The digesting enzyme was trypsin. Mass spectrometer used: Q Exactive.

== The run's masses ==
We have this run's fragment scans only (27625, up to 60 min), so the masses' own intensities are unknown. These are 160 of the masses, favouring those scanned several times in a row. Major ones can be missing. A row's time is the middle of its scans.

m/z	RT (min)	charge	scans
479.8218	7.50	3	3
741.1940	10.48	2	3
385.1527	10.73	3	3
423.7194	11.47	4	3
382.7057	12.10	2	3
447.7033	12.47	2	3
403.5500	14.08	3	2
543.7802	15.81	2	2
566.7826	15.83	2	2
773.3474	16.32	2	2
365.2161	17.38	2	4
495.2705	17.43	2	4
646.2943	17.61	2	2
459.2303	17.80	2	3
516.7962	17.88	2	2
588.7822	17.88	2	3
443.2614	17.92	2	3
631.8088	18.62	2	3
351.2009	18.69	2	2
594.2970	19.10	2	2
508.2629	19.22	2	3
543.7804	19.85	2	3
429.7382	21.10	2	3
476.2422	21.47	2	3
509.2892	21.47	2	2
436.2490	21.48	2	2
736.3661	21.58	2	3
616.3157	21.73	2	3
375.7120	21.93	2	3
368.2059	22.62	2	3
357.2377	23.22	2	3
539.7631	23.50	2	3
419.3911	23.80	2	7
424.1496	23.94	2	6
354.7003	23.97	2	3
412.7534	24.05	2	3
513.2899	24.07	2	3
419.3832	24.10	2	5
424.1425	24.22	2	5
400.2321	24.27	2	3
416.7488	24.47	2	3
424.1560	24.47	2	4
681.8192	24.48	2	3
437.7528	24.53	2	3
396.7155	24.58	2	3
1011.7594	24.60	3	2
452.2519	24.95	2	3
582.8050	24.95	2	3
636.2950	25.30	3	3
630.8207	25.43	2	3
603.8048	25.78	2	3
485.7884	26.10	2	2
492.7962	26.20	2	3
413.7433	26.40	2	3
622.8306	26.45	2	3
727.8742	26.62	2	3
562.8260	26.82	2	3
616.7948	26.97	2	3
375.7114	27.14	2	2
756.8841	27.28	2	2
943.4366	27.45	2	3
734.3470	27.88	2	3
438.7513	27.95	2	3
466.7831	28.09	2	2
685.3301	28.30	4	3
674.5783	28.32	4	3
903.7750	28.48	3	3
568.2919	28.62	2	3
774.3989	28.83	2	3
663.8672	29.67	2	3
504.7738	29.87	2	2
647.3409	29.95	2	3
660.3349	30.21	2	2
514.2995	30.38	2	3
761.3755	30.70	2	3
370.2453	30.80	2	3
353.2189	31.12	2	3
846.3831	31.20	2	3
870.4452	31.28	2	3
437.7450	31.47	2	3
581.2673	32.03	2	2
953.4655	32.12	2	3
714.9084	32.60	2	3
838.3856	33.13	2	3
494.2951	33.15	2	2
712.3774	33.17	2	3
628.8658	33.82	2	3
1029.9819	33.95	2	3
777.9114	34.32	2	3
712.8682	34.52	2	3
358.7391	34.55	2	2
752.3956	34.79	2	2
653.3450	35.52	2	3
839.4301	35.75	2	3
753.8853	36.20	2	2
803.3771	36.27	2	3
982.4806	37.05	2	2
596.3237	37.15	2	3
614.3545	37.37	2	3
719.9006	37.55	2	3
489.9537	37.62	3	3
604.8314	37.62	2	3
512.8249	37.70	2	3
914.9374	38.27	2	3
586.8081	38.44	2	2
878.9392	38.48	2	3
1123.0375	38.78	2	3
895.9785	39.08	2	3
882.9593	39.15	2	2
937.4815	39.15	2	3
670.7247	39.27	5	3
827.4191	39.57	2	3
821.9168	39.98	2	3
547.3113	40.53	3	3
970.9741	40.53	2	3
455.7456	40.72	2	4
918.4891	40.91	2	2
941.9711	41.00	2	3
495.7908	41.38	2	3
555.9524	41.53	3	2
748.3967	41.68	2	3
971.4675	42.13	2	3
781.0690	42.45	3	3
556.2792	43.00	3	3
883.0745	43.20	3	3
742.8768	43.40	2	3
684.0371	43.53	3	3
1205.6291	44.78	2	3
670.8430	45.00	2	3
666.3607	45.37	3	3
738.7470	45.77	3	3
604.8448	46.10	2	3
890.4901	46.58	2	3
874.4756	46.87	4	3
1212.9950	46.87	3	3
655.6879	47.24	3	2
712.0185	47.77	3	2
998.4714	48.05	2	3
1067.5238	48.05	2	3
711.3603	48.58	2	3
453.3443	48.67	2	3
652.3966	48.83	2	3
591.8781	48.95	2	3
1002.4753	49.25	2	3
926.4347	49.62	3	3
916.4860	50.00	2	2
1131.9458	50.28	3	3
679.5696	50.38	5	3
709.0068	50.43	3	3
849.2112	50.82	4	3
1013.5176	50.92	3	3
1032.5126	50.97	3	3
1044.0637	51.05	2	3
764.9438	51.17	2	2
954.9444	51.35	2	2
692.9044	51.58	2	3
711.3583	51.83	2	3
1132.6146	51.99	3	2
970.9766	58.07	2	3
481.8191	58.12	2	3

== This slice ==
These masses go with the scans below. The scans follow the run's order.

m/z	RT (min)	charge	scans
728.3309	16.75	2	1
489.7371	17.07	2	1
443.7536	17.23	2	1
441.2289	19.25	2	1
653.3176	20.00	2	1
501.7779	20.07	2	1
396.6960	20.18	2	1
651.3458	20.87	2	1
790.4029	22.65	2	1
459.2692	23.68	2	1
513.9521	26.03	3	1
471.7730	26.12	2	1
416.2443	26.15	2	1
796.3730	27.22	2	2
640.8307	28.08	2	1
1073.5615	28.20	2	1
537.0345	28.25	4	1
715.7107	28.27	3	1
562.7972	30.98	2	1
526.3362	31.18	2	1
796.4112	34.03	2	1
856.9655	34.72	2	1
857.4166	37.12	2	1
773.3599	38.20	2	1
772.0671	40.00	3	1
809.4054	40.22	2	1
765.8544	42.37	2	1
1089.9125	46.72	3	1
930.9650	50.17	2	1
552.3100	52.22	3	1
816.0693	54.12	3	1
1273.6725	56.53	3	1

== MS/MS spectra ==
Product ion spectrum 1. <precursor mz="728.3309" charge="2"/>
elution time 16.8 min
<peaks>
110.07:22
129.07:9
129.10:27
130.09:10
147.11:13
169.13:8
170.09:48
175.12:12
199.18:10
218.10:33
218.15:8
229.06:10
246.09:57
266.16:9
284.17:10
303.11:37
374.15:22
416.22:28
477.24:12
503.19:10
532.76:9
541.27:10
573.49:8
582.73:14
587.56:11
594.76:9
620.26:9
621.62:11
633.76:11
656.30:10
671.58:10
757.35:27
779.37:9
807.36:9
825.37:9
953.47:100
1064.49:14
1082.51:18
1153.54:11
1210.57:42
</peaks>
Match: NMGAEPVTDEQHK - very strong, 99%
Annotated peaks: 110.07 imm H, 129.07 internal GA, 129.10 y_1-18, 130.09 y_1-17, 147.11 y_1, 218.10 a_2, 229.06 b_2-17, 246.09 b_2, 266.16 y_2-18, 284.17 y_2, 303.11 b_3, 374.15 b_4, 477.24 y_8^2, 503.19 b_5, 532.76 y_9-18^2, 541.27 y_4, 656.30 y_5, 757.35 y_6, 953.47 y_8, 1064.49 y_9-18, 1082.51 y_9, 1210.57 y_11

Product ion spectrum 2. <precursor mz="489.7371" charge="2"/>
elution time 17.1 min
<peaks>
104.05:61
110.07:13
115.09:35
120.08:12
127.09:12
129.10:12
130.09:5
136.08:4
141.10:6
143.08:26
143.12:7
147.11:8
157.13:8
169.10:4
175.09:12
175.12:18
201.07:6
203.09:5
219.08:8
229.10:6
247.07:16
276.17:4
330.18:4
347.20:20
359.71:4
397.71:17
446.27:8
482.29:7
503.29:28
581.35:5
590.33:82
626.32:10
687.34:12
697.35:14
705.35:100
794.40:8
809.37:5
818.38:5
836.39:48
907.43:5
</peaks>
Match: AAMDSGVATR - very strong, 99%
Annotated peaks: 104.05 imm M, 115.09 a_2, 143.08 b_2, 175.09 internal AM-28, 175.12 y_1, 203.09 internal AM, 219.08 internal MD-28, 247.07 internal MD, 276.17 y_2, 330.18 y_3-17, 347.20 y_3, 446.27 y_4, 503.29 y_5, 590.33 y_6, 687.34 y_7-18, 705.35 y_7, 818.38 y_8-18, 836.39 y_8, 907.43 y_9

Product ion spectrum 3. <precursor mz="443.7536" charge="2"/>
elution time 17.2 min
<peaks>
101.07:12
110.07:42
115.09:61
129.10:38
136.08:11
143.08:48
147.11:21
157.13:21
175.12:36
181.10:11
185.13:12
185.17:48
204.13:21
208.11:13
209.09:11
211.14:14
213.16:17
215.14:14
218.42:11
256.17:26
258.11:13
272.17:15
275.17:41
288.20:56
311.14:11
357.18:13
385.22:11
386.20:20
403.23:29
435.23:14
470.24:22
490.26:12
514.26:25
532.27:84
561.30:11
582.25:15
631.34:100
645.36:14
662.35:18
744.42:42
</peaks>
Match: AALVEQAGK - very strong, 99%
Annotated peaks: 101.07 imm Q, 115.09 a_2, 129.10 y_1-18, 143.08 b_2, 147.11 y_1, 157.13 internal AL-28, 185.13 internal AL, 185.17 internal LV-28, 204.13 y_2, 213.16 internal LV, 256.17 b_3, 258.11 internal EQ, 275.17 y_3, 357.18 internal VEQ, 385.22 y_4-18, 386.20 y_4-17, 403.23 y_4, 514.26 y_5-18, 532.27 y_5, 631.34 y_6, 744.42 y_7

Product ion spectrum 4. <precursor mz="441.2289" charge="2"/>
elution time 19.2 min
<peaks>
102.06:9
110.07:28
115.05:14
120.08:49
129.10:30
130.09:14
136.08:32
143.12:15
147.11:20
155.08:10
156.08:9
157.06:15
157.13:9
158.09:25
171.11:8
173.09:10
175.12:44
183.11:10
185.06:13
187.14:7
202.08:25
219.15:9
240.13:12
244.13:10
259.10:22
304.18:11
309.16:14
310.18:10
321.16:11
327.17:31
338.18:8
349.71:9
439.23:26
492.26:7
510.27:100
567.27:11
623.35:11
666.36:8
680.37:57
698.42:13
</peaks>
Match: SNGLATYR - very strong, 99%
Annotated peaks: 136.08 imm Y, 143.12 internal GL-28, 155.08 internal AT-18, 158.09 y_1-17, 171.11 internal GL, 173.09 internal AT, 175.12 y_1, 185.06 b_2-17, 202.08 b_2, 259.10 b_3, 321.16 y_2-17, 338.18 y_2, 439.23 y_3, 492.26 y_4-18, 510.27 y_4, 623.35 y_5, 680.37 y_6

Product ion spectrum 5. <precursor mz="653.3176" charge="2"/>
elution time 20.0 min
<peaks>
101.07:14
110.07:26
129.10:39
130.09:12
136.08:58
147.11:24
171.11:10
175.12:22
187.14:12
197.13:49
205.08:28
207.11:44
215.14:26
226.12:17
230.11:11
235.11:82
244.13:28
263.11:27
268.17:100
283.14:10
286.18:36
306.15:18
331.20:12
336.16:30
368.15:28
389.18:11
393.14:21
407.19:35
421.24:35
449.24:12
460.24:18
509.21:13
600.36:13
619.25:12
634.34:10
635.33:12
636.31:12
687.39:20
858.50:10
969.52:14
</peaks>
Match: KPQFVSPGQM(+15.99)GN - moderate, 70%
Annotated peaks: 101.07 imm Q, 600.36 b_5, 619.25 y_6, 687.39 b_6, 969.52 b_9

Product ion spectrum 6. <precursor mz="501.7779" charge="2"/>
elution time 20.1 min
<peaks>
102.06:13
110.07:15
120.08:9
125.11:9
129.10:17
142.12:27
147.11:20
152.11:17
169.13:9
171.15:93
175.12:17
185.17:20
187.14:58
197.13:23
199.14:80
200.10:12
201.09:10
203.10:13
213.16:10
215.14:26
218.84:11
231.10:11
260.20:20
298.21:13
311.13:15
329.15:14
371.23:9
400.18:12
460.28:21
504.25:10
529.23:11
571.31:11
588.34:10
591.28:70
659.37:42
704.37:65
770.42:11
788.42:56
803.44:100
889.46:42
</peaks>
Match: LTEAQAELK - very strong, 99%
Annotated peaks: 102.06 imm E, 129.10 y_1-18, 147.11 y_1, 187.14 a_2, 197.13 b_2-18, 215.14 b_2, 260.20 y_2, 311.13 internal EAQ-18, 329.15 internal EAQ, 371.23 y_3-18, 400.18 internal EAQA, 460.28 y_4, 571.31 y_5-17, 588.34 y_5, 659.37 y_6, 788.42 y_7, 889.46 y_8
Probable second peptide in the scan: VVVLSNTNR, charge 2, m/z 501.29; its peaks: 175.12 y_1, 199.14 b_2, 298.21 b_3, 504.25 y_4, 591.28 y_5, 704.37 y_6, 803.44 y_7

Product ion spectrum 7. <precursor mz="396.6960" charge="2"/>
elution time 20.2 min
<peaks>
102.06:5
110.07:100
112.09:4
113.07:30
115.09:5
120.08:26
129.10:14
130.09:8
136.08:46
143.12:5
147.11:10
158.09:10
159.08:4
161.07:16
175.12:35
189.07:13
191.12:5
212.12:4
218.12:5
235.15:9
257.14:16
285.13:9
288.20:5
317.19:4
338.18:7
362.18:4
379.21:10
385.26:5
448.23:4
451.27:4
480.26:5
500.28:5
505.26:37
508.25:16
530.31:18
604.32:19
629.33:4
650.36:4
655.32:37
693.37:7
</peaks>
Match: GMVGMAAR - very strong, 99%
Annotated peaks: 112.09 imm R-17, 158.09 y_1-17, 161.07 a_2, 175.12 y_1, 189.07 b_2, 317.19 y_3, 448.23 y_4, 505.26 y_5, 604.32 y_6

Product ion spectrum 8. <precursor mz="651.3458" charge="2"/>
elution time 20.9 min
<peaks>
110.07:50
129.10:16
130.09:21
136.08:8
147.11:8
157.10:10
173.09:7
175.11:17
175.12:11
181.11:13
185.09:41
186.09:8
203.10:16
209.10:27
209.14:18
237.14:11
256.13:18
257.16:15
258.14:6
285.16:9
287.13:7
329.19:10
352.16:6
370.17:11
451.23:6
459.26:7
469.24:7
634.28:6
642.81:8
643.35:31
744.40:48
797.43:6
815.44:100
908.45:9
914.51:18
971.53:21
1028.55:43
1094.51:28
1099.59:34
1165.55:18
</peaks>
Match: TTAGGVATGSGIGPR - weak, 50% or TTAGGVATGSGLGPR - weak, 50%
These differ only by I and L, which have the same mass.
Annotated peaks under the best match: 129.10 internal GV-28, 157.10 internal GV, 173.09 internal TA, 175.11 a_2, 175.12 y_1, 185.09 b_2-18, 186.09 internal AGG, 203.10 b_2, 256.13 b_3-18, 258.14 internal SGI, 285.16 internal AGGV, 287.13 internal TAGG, 329.19 y_3, 370.17 b_5-18, 469.24 b_6-18, 643.35 y_7, 744.40 y_8, 797.43 y_9-18, 815.44 y_9, 914.51 y_10, 971.53 y_11, 1028.55 y_12, 1099.59 y_13

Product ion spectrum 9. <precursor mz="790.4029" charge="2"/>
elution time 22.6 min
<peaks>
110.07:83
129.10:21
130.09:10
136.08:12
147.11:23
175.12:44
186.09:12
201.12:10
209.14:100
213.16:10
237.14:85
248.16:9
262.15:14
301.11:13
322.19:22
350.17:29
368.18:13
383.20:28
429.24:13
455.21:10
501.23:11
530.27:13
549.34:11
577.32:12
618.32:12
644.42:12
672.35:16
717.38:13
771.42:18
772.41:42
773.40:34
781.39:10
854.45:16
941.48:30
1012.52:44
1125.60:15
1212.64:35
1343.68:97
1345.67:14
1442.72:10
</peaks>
Match: HVMSIASHVVQESR - very strong, 99%
Annotated peaks: 110.07 imm H, 175.12 y_1, 201.12 internal SI, 209.14 a_2, 237.14 b_2, 262.15 y_2, 350.17 b_3-18, 368.18 b_3, 455.21 b_4, 618.32 y_5, 854.45 y_7, 941.48 y_8, 1012.52 y_9, 1125.60 y_10, 1212.64 y_11, 1343.68 y_12

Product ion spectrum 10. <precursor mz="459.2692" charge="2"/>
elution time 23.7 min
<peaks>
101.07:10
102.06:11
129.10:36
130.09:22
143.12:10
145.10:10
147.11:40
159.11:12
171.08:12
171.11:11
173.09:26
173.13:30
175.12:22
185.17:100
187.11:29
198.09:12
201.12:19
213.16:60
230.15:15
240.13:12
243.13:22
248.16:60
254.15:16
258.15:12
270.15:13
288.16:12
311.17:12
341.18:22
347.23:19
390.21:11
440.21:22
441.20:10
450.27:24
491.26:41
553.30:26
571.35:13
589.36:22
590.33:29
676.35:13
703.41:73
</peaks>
Match: QSLELVTK - strong, 90%
Annotated peaks: 101.07 a_1, 102.06 imm E, 129.10 y_1-18, 130.09 y_1-17, 147.11 y_1, 198.09 b_2-18, 230.15 y_2-18, 248.16 y_2, 311.17 b_3-18, 347.23 y_3, 440.21 b_4-18, 441.20 b_4-17, 450.27 parent-18^2, 553.30 b_5-18, 571.35 y_5-18, 589.36 y_5
Probable second peptide in the scan: IVLVTGASR, charge 2, m/z 458.28; its peaks: 175.12 y_1, 213.16 b_2, 390.21 y_4, 491.26 y_5, 590.33 y_6, 703.41 y_7

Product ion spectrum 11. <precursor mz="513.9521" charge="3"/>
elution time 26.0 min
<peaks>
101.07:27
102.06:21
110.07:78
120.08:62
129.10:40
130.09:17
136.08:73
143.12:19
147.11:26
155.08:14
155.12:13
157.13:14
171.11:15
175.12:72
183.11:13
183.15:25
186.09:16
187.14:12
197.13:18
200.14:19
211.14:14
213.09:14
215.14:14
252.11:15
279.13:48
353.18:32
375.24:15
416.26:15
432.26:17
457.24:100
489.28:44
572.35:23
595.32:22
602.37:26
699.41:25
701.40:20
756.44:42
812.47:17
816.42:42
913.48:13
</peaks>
Match: GKHFSVQGPLNISR - strong, 90%
Annotated peaks: 101.07 imm Q, 110.07 imm H, 120.08 imm F, 175.12 y_1, 375.24 y_3, 489.28 y_4, 602.37 y_5, 699.41 y_6, 756.44 y_7

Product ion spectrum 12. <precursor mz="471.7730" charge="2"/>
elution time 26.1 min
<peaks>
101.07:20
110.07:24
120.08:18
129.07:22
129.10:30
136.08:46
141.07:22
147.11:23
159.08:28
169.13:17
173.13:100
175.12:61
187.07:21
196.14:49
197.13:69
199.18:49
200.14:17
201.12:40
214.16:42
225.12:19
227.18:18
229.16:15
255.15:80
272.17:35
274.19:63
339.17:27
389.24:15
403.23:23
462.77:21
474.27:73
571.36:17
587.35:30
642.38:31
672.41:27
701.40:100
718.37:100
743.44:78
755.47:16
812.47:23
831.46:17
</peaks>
Match: no reliable match

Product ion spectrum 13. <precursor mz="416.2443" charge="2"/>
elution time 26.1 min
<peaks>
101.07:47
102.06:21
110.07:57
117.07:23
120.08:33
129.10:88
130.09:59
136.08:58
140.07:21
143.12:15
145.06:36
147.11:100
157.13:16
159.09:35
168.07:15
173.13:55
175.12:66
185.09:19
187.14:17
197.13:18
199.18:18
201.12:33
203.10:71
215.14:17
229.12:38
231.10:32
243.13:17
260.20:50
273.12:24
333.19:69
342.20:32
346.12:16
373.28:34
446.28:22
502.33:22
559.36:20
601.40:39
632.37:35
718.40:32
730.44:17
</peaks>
Match: TEVELLK - strong, 90%
Annotated peaks: 102.06 imm E, 129.10 y_1-18, 130.09 y_1-17, 147.11 y_1, 203.10 a_2, 231.10 b_2, 260.20 y_2, 342.20 internal VEL, 373.28 y_3, 502.33 y_4, 601.40 y_5, 730.44 y_6

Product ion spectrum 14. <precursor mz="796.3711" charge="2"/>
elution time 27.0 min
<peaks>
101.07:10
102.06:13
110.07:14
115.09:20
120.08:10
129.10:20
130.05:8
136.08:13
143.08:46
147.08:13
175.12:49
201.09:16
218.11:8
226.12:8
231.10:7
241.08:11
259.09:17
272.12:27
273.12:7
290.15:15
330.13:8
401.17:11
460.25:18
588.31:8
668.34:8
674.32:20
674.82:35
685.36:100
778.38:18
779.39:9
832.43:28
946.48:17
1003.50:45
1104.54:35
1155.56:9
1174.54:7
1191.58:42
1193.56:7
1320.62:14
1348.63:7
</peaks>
Match: AAEESTGNFPQGLDR - very strong, 99%
Annotated peaks: 101.07 imm Q, 102.06 imm E, 115.09 a_2, 120.08 imm F, 143.08 b_2, 175.12 y_1, 201.09 internal AE, 226.12 internal PQ, 231.10 internal EE-28, 241.08 internal EE-18, 259.09 internal EE, 272.12 b_3, 273.12 y_2-17, 290.15 y_2, 330.13 internal AEE, 401.17 b_4, 460.25 y_4, 588.31 y_5, 668.34 y_6-17, 685.36 y_6, 832.43 y_7, 946.48 y_8, 1003.50 y_9, 1104.54 y_10, 1174.54 y_11-17, 1191.58 y_11, 1320.62 y_12

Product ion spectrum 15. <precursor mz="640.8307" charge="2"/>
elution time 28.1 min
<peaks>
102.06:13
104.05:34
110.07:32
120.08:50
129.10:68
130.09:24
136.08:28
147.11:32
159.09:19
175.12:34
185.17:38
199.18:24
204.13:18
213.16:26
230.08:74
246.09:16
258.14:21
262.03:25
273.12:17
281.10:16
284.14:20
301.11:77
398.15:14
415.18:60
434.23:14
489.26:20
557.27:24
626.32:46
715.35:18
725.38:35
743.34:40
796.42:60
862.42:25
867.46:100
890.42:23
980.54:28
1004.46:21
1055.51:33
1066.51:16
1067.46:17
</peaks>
Match: DGGAIAAVHAGWR - very strong, 99%
Annotated peaks: 110.07 imm H, 159.09 imm W, 175.12 y_1, 230.08 b_3, 273.12 a_4, 301.11 b_4, 434.23 y_8^2, 489.26 y_4, 626.32 y_5, 725.38 y_6, 796.42 y_7, 867.46 y_8, 980.54 y_9

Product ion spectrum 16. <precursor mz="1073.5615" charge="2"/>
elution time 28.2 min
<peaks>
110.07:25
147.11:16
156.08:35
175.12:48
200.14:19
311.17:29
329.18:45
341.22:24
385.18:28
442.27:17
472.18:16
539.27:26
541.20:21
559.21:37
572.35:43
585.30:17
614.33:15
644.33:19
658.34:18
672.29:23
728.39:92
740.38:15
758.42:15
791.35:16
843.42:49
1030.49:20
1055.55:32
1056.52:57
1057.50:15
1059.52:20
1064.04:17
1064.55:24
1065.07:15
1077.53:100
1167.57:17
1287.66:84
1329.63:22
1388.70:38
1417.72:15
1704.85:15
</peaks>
Match: ITNITDVTPIPHN(+0.98)GC(+71.04)RPPK isolated at M+1 - moderate, 75%
Annotated peaks: 110.07 imm H, 147.11 y_1, 311.17 b_3-18, 329.18 b_3, 341.22 y_3, 442.27 b_4, 539.27 y_9^2, 644.33 y_11^2, 658.34 b_6, 728.39 y_6, 740.38 b_7-17, 843.42 y_7, 1064.04 parent-18^2, 1064.55 parent-17^2, 1077.53 y_9, 1287.66 y_11, 1388.70 y_12, 1417.72 b_13

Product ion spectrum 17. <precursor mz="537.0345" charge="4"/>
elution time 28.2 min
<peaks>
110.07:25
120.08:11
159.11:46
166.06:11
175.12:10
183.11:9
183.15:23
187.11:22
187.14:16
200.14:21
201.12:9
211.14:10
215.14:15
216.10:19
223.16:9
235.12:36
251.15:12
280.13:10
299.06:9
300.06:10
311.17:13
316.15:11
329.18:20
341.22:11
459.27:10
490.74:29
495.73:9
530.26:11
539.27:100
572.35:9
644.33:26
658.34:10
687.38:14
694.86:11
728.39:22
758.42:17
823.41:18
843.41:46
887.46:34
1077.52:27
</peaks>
Match: ITNITDVTPIPHN(+0.98)GC(+71.04)RPPK - very strong, 99%
Annotated peaks: 110.07 imm H, 183.11 internal VT-18, 183.15 internal PI-28, 187.14 a_2, 201.12 internal VT, 211.14 internal PI, 215.14 b_2, 216.10 internal TN, 235.12 internal PH, 311.17 b_3-18, 316.15 internal TDV, 329.18 b_3, 341.22 y_3, 490.74 y_8^2, 539.27 y_9^2, 644.33 y_11^2, 658.34 b_6, 694.86 y_12^2, 728.39 y_6, 843.41 y_7, 1077.52 y_9

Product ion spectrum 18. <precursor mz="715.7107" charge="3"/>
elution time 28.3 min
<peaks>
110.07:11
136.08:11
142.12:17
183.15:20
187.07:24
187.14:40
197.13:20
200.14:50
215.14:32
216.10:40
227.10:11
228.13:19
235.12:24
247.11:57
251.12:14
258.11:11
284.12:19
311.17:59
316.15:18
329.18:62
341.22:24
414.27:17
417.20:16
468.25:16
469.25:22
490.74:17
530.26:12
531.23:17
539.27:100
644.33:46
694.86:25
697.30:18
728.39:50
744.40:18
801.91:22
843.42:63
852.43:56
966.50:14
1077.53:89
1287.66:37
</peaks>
Same neutral mass as scan 17, in a different charge state and at about the same time. Shared peaks include scan 17's y_3, y_6, y_7, y_8^2, y_9, y_9^2, y_11^2 and y_12^2.
Match: ITNITDVTPIPHN(+0.98)GC(+71.04)RPPK - very strong, 99%
Annotated peaks: 110.07 imm H, 187.14 a_2, 197.13 b_2-18, 200.14 internal NI-28, 215.14 b_2, 216.10 internal TN, 228.13 internal NI, 235.12 internal PH, 311.17 b_3-18, 316.15 internal TDV, 329.18 b_3, 341.22 y_3, 417.20 internal TDVT, 490.74 y_8^2, 539.27 y_9^2, 644.33 y_11^2, 694.86 y_12^2, 728.39 y_6, 744.40 y_13^2, 801.91 y_14^2, 843.42 y_7, 852.43 y_15^2, 1077.53 y_9, 1287.66 y_11

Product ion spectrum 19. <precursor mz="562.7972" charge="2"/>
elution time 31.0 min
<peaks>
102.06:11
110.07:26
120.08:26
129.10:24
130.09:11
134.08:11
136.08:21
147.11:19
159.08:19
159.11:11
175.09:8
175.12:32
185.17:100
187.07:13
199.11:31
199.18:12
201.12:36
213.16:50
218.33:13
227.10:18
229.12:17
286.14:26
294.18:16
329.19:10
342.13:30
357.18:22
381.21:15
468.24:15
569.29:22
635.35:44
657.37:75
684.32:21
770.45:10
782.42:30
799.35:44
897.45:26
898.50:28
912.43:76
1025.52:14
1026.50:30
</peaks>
Match: VLLDDTSSFK - very strong, 99%
Annotated peaks: 120.08 imm F, 129.10 y_1-18, 130.09 y_1-17, 147.11 y_1, 185.17 a_2, 201.12 internal LD-28, 213.16 b_2, 229.12 internal LD, 294.18 y_2, 381.21 y_3, 468.24 y_4, 569.29 y_5, 684.32 y_6, 799.35 y_7, 912.43 y_8, 1025.52 y_9

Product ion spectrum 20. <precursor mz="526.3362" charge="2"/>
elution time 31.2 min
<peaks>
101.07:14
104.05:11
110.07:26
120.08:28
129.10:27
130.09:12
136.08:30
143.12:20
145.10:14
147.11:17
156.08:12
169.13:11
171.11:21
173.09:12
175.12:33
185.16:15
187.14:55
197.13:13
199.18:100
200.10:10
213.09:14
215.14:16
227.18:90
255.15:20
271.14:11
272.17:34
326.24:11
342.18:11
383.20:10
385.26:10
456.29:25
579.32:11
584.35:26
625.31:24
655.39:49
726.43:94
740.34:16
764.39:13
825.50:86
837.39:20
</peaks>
Match: LLVAAQAIPR - very strong, 99%
Annotated peaks: 101.07 imm Q, 143.12 internal VA-28, 171.11 internal VA, 175.12 y_1, 199.18 a_2, 200.10 internal AQ, 227.18 b_2, 255.15 y_2-17, 271.14 internal AAQ, 272.17 y_2, 326.24 b_3, 342.18 internal AAQA, 385.26 y_3, 456.29 y_4, 584.35 y_5, 655.39 y_6, 726.43 y_7, 825.50 y_8

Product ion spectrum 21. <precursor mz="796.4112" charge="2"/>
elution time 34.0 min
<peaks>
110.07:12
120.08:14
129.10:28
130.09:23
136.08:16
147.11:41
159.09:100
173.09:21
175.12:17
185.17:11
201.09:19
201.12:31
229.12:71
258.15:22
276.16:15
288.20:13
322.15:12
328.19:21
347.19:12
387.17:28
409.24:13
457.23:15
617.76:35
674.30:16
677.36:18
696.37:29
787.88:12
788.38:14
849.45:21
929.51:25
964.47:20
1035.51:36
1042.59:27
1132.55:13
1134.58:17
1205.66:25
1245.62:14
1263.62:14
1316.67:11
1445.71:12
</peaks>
Match: AEWYLSRPELAEK - very strong, 99%
Annotated peaks: 129.10 y_1-18, 130.09 y_1-17, 136.08 imm Y, 147.11 y_1, 159.09 imm W, 173.09 a_2, 201.09 b_2, 201.12 internal LS, 258.15 y_2-18, 276.16 y_2, 347.19 y_3, 387.17 b_3, 696.37 y_11^2, 929.51 y_8, 1042.59 y_9, 1132.55 b_9, 1205.66 y_10, 1245.62 b_10, 1316.67 b_11, 1445.71 b_12

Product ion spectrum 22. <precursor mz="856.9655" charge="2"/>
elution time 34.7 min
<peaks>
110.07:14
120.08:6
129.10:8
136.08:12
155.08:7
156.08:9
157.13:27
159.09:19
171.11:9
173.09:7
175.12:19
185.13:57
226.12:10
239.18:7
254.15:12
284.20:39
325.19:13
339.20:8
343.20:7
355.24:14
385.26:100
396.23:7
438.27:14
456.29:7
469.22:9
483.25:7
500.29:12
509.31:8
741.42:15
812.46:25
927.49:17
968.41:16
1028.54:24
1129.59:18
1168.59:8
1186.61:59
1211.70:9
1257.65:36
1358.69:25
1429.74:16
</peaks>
Match: AIVATAGTTDAGAIDPLR - very strong, 99%
Annotated peaks: 155.08 internal AT-18, 157.13 a_2, 171.11 internal VA, 173.09 internal AT, 175.12 y_1, 185.13 b_2, 284.20 b_3, 343.20 internal VATA, 355.24 b_4, 385.26 y_3, 438.27 b_5-18, 456.29 b_5, 500.29 y_4, 509.31 b_6-18, 741.42 y_7, 812.46 y_8, 927.49 y_9, 1028.54 y_10, 1129.59 y_11, 1168.59 y_12-18, 1186.61 y_12, 1257.65 y_13, 1358.69 y_14, 1429.74 y_15

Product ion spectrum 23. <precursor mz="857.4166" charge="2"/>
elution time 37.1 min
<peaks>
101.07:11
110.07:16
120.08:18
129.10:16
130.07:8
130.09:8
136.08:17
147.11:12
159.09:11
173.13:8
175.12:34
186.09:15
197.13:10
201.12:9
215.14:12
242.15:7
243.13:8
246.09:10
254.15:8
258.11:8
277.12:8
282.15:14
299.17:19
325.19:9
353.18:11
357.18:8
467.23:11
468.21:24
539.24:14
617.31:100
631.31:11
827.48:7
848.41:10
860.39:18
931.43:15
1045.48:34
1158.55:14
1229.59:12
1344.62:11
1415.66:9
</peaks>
Match: QGLADAINAGADPMVDR - very strong, 99%
Annotated peaks: 101.07 a_1, 175.12 y_1, 186.09 b_2, 242.15 internal GLA, 258.11 internal ADA, 282.15 b_3-17, 299.17 b_3, 353.18 b_4-17, 357.18 internal GLAD, 467.23 b_5-18, 468.21 b_5-17, 539.24 b_6-17, 617.31 y_5, 848.41 parent-18^2, 860.39 y_8, 931.43 y_9, 1045.48 y_10, 1158.55 y_11, 1229.59 y_12, 1344.62 y_13, 1415.66 y_14

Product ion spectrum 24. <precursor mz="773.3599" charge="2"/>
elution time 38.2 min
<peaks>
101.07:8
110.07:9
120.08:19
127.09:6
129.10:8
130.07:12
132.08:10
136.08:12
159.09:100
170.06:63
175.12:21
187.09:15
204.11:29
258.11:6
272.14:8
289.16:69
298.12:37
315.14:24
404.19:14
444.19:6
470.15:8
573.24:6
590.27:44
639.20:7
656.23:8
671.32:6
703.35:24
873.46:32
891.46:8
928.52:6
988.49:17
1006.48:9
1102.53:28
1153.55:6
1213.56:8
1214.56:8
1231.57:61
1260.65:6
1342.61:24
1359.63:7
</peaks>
Match: WQENDVAIWDNR - very strong, 99%
Annotated peaks: 101.07 imm Q, 159.09 imm W, 175.12 y_1, 258.11 internal QE, 272.14 y_2-17, 289.16 y_2, 298.12 b_2-17, 315.14 b_2, 404.19 y_3, 444.19 b_3, 573.24 y_4-17, 590.27 y_4, 656.23 b_5-17, 671.32 y_11-18^2, 703.35 y_5, 873.46 y_7, 988.49 y_8, 1102.53 y_9, 1213.56 y_10-18, 1214.56 y_10-18 iso1, 1231.57 y_10, 1342.61 y_11-17, 1359.63 y_11

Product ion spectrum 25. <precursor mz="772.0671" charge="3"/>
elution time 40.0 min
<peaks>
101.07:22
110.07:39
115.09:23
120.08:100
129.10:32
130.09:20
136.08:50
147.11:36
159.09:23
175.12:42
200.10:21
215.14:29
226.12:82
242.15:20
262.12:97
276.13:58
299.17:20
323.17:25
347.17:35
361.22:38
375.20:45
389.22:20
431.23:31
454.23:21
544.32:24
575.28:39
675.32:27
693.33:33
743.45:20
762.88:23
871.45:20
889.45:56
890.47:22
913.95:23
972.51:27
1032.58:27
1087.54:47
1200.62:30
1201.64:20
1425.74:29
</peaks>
Match: ELAAGHNPVPQIDAEDILQQR - strong, 90%
Annotated peaks: 101.07 imm Q, 110.07 imm H, 175.12 y_1, 200.10 internal AAG, 215.14 a_2, 347.17 b_7^2, 431.23 y_3, 454.23 internal PQID, 544.32 y_4, 675.32 b_7-18, 693.33 b_7, 762.88 b_15-18^2, 871.45 b_9-18, 889.45 b_9, 972.51 y_8, 1087.54 y_9, 1200.62 y_10, 1425.74 y_12

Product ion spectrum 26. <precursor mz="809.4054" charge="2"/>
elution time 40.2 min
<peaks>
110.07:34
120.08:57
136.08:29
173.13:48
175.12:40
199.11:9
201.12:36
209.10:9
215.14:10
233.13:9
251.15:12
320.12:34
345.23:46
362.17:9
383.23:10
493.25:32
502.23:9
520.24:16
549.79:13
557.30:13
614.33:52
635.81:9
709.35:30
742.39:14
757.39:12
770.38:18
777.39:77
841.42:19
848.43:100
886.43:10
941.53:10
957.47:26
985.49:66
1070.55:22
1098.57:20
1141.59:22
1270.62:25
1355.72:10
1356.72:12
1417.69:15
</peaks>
Match: SLFGDLHAYGPDAVR - very strong, 99%
Annotated peaks: 110.07 imm H, 120.08 imm F, 136.08 imm Y, 173.13 a_2, 175.12 y_1, 201.12 b_2, 209.10 internal HA, 251.15 internal LH, 320.12 internal FGD, 345.23 y_3, 493.25 y_9^2, 502.23 b_5-18, 520.24 b_5, 549.79 y_10^2, 557.30 y_5, 614.33 y_6, 635.81 y_12^2, 709.35 y_13^2, 742.39 a_7, 770.38 b_7, 777.39 y_7, 841.42 b_8, 848.43 y_8, 985.49 y_9, 1098.57 y_10, 1270.62 y_12, 1417.69 y_13
Probable second peptide in the scan: YPTLALAENPEELR, charge 2, m/z 808.42; its peaks: 362.17 b_3, 757.39 y_6, 886.43 y_7, 957.47 y_8, 1070.55 b_10, 1141.59 y_10, 1355.72 y_12

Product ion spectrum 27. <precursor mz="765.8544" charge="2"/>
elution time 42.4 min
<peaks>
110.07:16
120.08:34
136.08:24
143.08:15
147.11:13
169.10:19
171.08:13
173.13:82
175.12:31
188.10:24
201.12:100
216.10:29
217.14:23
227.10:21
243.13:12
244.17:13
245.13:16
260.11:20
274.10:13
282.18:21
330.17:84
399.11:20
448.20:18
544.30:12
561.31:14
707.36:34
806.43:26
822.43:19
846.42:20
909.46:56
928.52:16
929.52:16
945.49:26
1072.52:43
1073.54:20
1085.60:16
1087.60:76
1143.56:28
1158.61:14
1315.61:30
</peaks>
Match: NTGDAYSFNWSIR - very strong, 99%
Annotated peaks: 120.08 imm F, 136.08 imm Y, 175.12 y_1, 188.10 a_2, 216.10 b_2, 274.10 internal TGD, 448.20 internal FNW, 822.43 y_6, 909.46 y_7, 1072.52 y_8, 1143.56 y_9, 1315.61 y_11
Probable second peptide in the scan: SLELPAIVGTSDVTK, charge 2, m/z 765.43; its peaks: 147.11 y_1, 201.12 b_2, 330.17 b_3, 707.36 y_7, 806.43 y_8, 1087.60 y_11

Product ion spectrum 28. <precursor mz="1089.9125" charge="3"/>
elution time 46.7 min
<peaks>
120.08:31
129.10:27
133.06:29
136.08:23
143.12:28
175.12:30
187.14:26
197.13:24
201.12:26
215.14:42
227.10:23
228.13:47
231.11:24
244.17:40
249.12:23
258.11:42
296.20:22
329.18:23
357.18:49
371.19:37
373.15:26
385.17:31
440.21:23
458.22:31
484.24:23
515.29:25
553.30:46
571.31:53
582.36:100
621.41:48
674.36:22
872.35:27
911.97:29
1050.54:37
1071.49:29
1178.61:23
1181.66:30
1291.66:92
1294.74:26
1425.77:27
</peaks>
Match: ITVQELPESAVGVSSDEVMLDDQLKPIQPK isolated at M+2 - strong, 90%
Annotated peaks: 129.10 y_1-18, 187.14 a_2, 197.13 b_2-18, 201.12 internal TV, 215.14 b_2, 227.10 internal PE, 228.13 internal VQ, 244.17 y_2, 258.11 internal QE, 296.20 b_3-18, 329.18 internal TVQ, 357.18 internal VQE, 371.19 internal QEL, 385.17 internal PESA, 458.22 internal TVQE, 484.24 internal PESAV, 553.30 b_5-18, 571.31 b_5, 582.36 y_5, 1050.54 b_10-18, 1178.61 y_22^2, 1181.66 y_10, 1291.66 y_24^2, 1294.74 y_11, 1425.77 y_12

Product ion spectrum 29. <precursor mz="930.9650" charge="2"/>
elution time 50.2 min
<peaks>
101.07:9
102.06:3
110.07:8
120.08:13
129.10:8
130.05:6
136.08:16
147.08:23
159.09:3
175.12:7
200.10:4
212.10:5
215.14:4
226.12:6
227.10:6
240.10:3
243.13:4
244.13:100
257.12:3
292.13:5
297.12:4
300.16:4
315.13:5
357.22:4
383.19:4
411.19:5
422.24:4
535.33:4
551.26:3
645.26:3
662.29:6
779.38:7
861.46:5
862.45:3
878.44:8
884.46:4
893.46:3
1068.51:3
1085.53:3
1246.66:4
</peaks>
Match: no peptide assigned

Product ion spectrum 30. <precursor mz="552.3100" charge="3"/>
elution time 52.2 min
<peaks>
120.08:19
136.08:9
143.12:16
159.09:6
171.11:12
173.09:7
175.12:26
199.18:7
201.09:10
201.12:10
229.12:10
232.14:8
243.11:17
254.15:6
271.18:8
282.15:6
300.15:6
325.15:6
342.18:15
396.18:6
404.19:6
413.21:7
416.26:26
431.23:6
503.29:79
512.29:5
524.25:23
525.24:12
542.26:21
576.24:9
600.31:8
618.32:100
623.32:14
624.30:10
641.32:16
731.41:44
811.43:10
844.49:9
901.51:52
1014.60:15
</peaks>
Match: EAVNQVIGLLDSGALR - very strong, 99%
Annotated peaks: 143.12 internal AV-28, 171.11 internal AV, 173.09 a_2, 175.12 y_1, 201.09 b_2, 201.12 internal LD-28, 229.12 internal LD, 243.11 internal NQ, 271.18 y_2-17, 282.15 b_3-18, 300.15 b_3, 342.18 internal VNQ, 413.21 internal AVNQ, 416.26 y_4, 503.29 y_5, 524.25 b_5-18, 542.26 b_5, 600.31 y_6-18, 618.32 y_6, 623.32 b_6-18, 624.30 b_6-17, 641.32 b_6, 731.41 y_7, 811.43 b_8, 844.49 y_8, 901.51 y_9, 1014.60 y_10

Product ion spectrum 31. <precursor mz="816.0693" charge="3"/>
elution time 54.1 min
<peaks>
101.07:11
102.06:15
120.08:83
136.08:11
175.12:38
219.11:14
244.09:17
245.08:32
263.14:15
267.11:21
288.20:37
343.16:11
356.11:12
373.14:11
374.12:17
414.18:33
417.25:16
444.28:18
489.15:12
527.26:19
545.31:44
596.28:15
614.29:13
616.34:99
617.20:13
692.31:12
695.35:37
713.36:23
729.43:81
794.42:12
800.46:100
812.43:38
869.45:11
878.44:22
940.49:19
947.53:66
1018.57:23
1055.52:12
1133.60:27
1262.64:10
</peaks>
Match: EHFISVVGADEEDAFALAQELR - very strong, 98%
Annotated peaks: 101.07 imm Q, 102.06 a_1, 120.08 imm F, 175.12 y_1, 219.11 internal AF, 244.09 internal GAD, 245.08 internal DE, 267.11 b_2, 288.20 y_2, 343.16 internal VGAD, 356.11 internal DEE-18, 373.14 internal GADE, 374.12 internal DEE, 414.18 b_3, 417.25 y_3, 489.15 internal DEED, 527.26 b_4, 545.31 y_4, 596.28 b_5-18, 614.29 b_5, 616.34 y_5, 695.35 b_6-18, 713.36 b_6, 729.43 y_6, 794.42 b_7-18, 800.46 y_7, 812.43 b_7, 869.45 b_8, 940.49 b_9, 947.53 y_8, 1018.57 y_9, 1055.52 b_10, 1133.60 y_10, 1262.64 y_11

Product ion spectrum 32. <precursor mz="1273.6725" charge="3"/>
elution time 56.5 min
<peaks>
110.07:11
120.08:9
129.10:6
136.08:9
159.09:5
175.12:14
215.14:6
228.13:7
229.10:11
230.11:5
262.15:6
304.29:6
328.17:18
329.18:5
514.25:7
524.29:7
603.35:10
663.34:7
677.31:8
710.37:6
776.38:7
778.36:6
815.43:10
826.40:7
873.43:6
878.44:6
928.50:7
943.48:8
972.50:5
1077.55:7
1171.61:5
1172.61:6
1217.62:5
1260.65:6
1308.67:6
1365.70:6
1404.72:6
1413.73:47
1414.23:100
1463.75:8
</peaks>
Match: TLPMVWYVPPLSPIQSAADAGELAHSGVLPDVESLR isolated at M+3 - weak, 50% or TLPMVWYVPPLSPIQ(+0.98)SAADAGELAHSGVLPDVESLR isolated at M+2 - very weak, 5%
The extra dalton could be deamidation or an isotope peak.
Annotated peaks under the best match: 110.07 imm H, 136.08 imm Y, 159.09 imm W, 175.12 y_1, 215.14 b_2, 230.11 internal SAA, 328.17 internal PMV, 514.25 internal PMVW, 524.29 b_5-18, 603.35 y_5, 677.31 internal PMVWY, 710.37 b_6-18, 776.38 internal PMVWYV, 815.43 y_7, 873.43 b_7-18, 928.50 y_8, 972.50 b_8-18, 1171.61 y_11, 1172.61 y_11 iso1, 1308.67 y_12, 1404.72 y_28-18^2, 1413.73 y_28^2, 1414.23 y_28^2 iso1, 1463.75 b_13-18

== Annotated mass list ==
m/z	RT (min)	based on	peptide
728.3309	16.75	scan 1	NMGAEPVTDEQHK
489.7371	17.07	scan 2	AAMDSGVATR
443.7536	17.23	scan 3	AALVEQAGK
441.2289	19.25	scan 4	SNGLATYR
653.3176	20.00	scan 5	KPQFVSPGQM(+15.99)GN (uncertain)
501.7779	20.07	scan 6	LTEAQAELK
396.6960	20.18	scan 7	GMVGMAAR
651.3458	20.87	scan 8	TTAGGVATGSGIGPR (I or L uncertain)
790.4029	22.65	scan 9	HVMSIASHVVQESR
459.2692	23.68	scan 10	QSLELVTK
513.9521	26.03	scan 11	GKHFSVQGPLNISR
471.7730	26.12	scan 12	no label
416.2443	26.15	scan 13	TEVELLK
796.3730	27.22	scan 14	AAEESTGNFPQGLDR
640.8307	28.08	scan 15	DGGAIAAVHAGWR
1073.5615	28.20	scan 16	ITNITDVTPIPHN(+0.98)GC(+71.04)RPPK isolated at M+1 (uncertain)
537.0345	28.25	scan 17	ITNITDVTPIPHN(+0.98)GC(+71.04)RPPK
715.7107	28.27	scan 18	ITNITDVTPIPHN(+0.98)GC(+71.04)RPPK
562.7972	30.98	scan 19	VLLDDTSSFK
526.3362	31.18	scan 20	LLVAAQAIPR
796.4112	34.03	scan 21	AEWYLSRPELAEK
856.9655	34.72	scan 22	AIVATAGTTDAGAIDPLR
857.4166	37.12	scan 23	QGLADAINAGADPMVDR
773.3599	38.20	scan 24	WQENDVAIWDNR
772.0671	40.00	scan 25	ELAAGHNPVPQIDAEDILQQR
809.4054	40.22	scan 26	SLFGDLHAYGPDAVR
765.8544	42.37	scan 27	NTGDAYSFNWSIR
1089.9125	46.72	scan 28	ITVQELPESAVGVSSDEVMLDDQLKPIQPK isolated at M+2
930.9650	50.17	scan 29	no label
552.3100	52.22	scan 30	EAVNQVIGLLDSGALR
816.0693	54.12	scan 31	EHFISVVGADEEDAFALAQELR
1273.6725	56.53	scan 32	TLPMVWYVPPLSPIQSAADAGELAHSGVLPDVESLR isolated at M+3 (uncertain)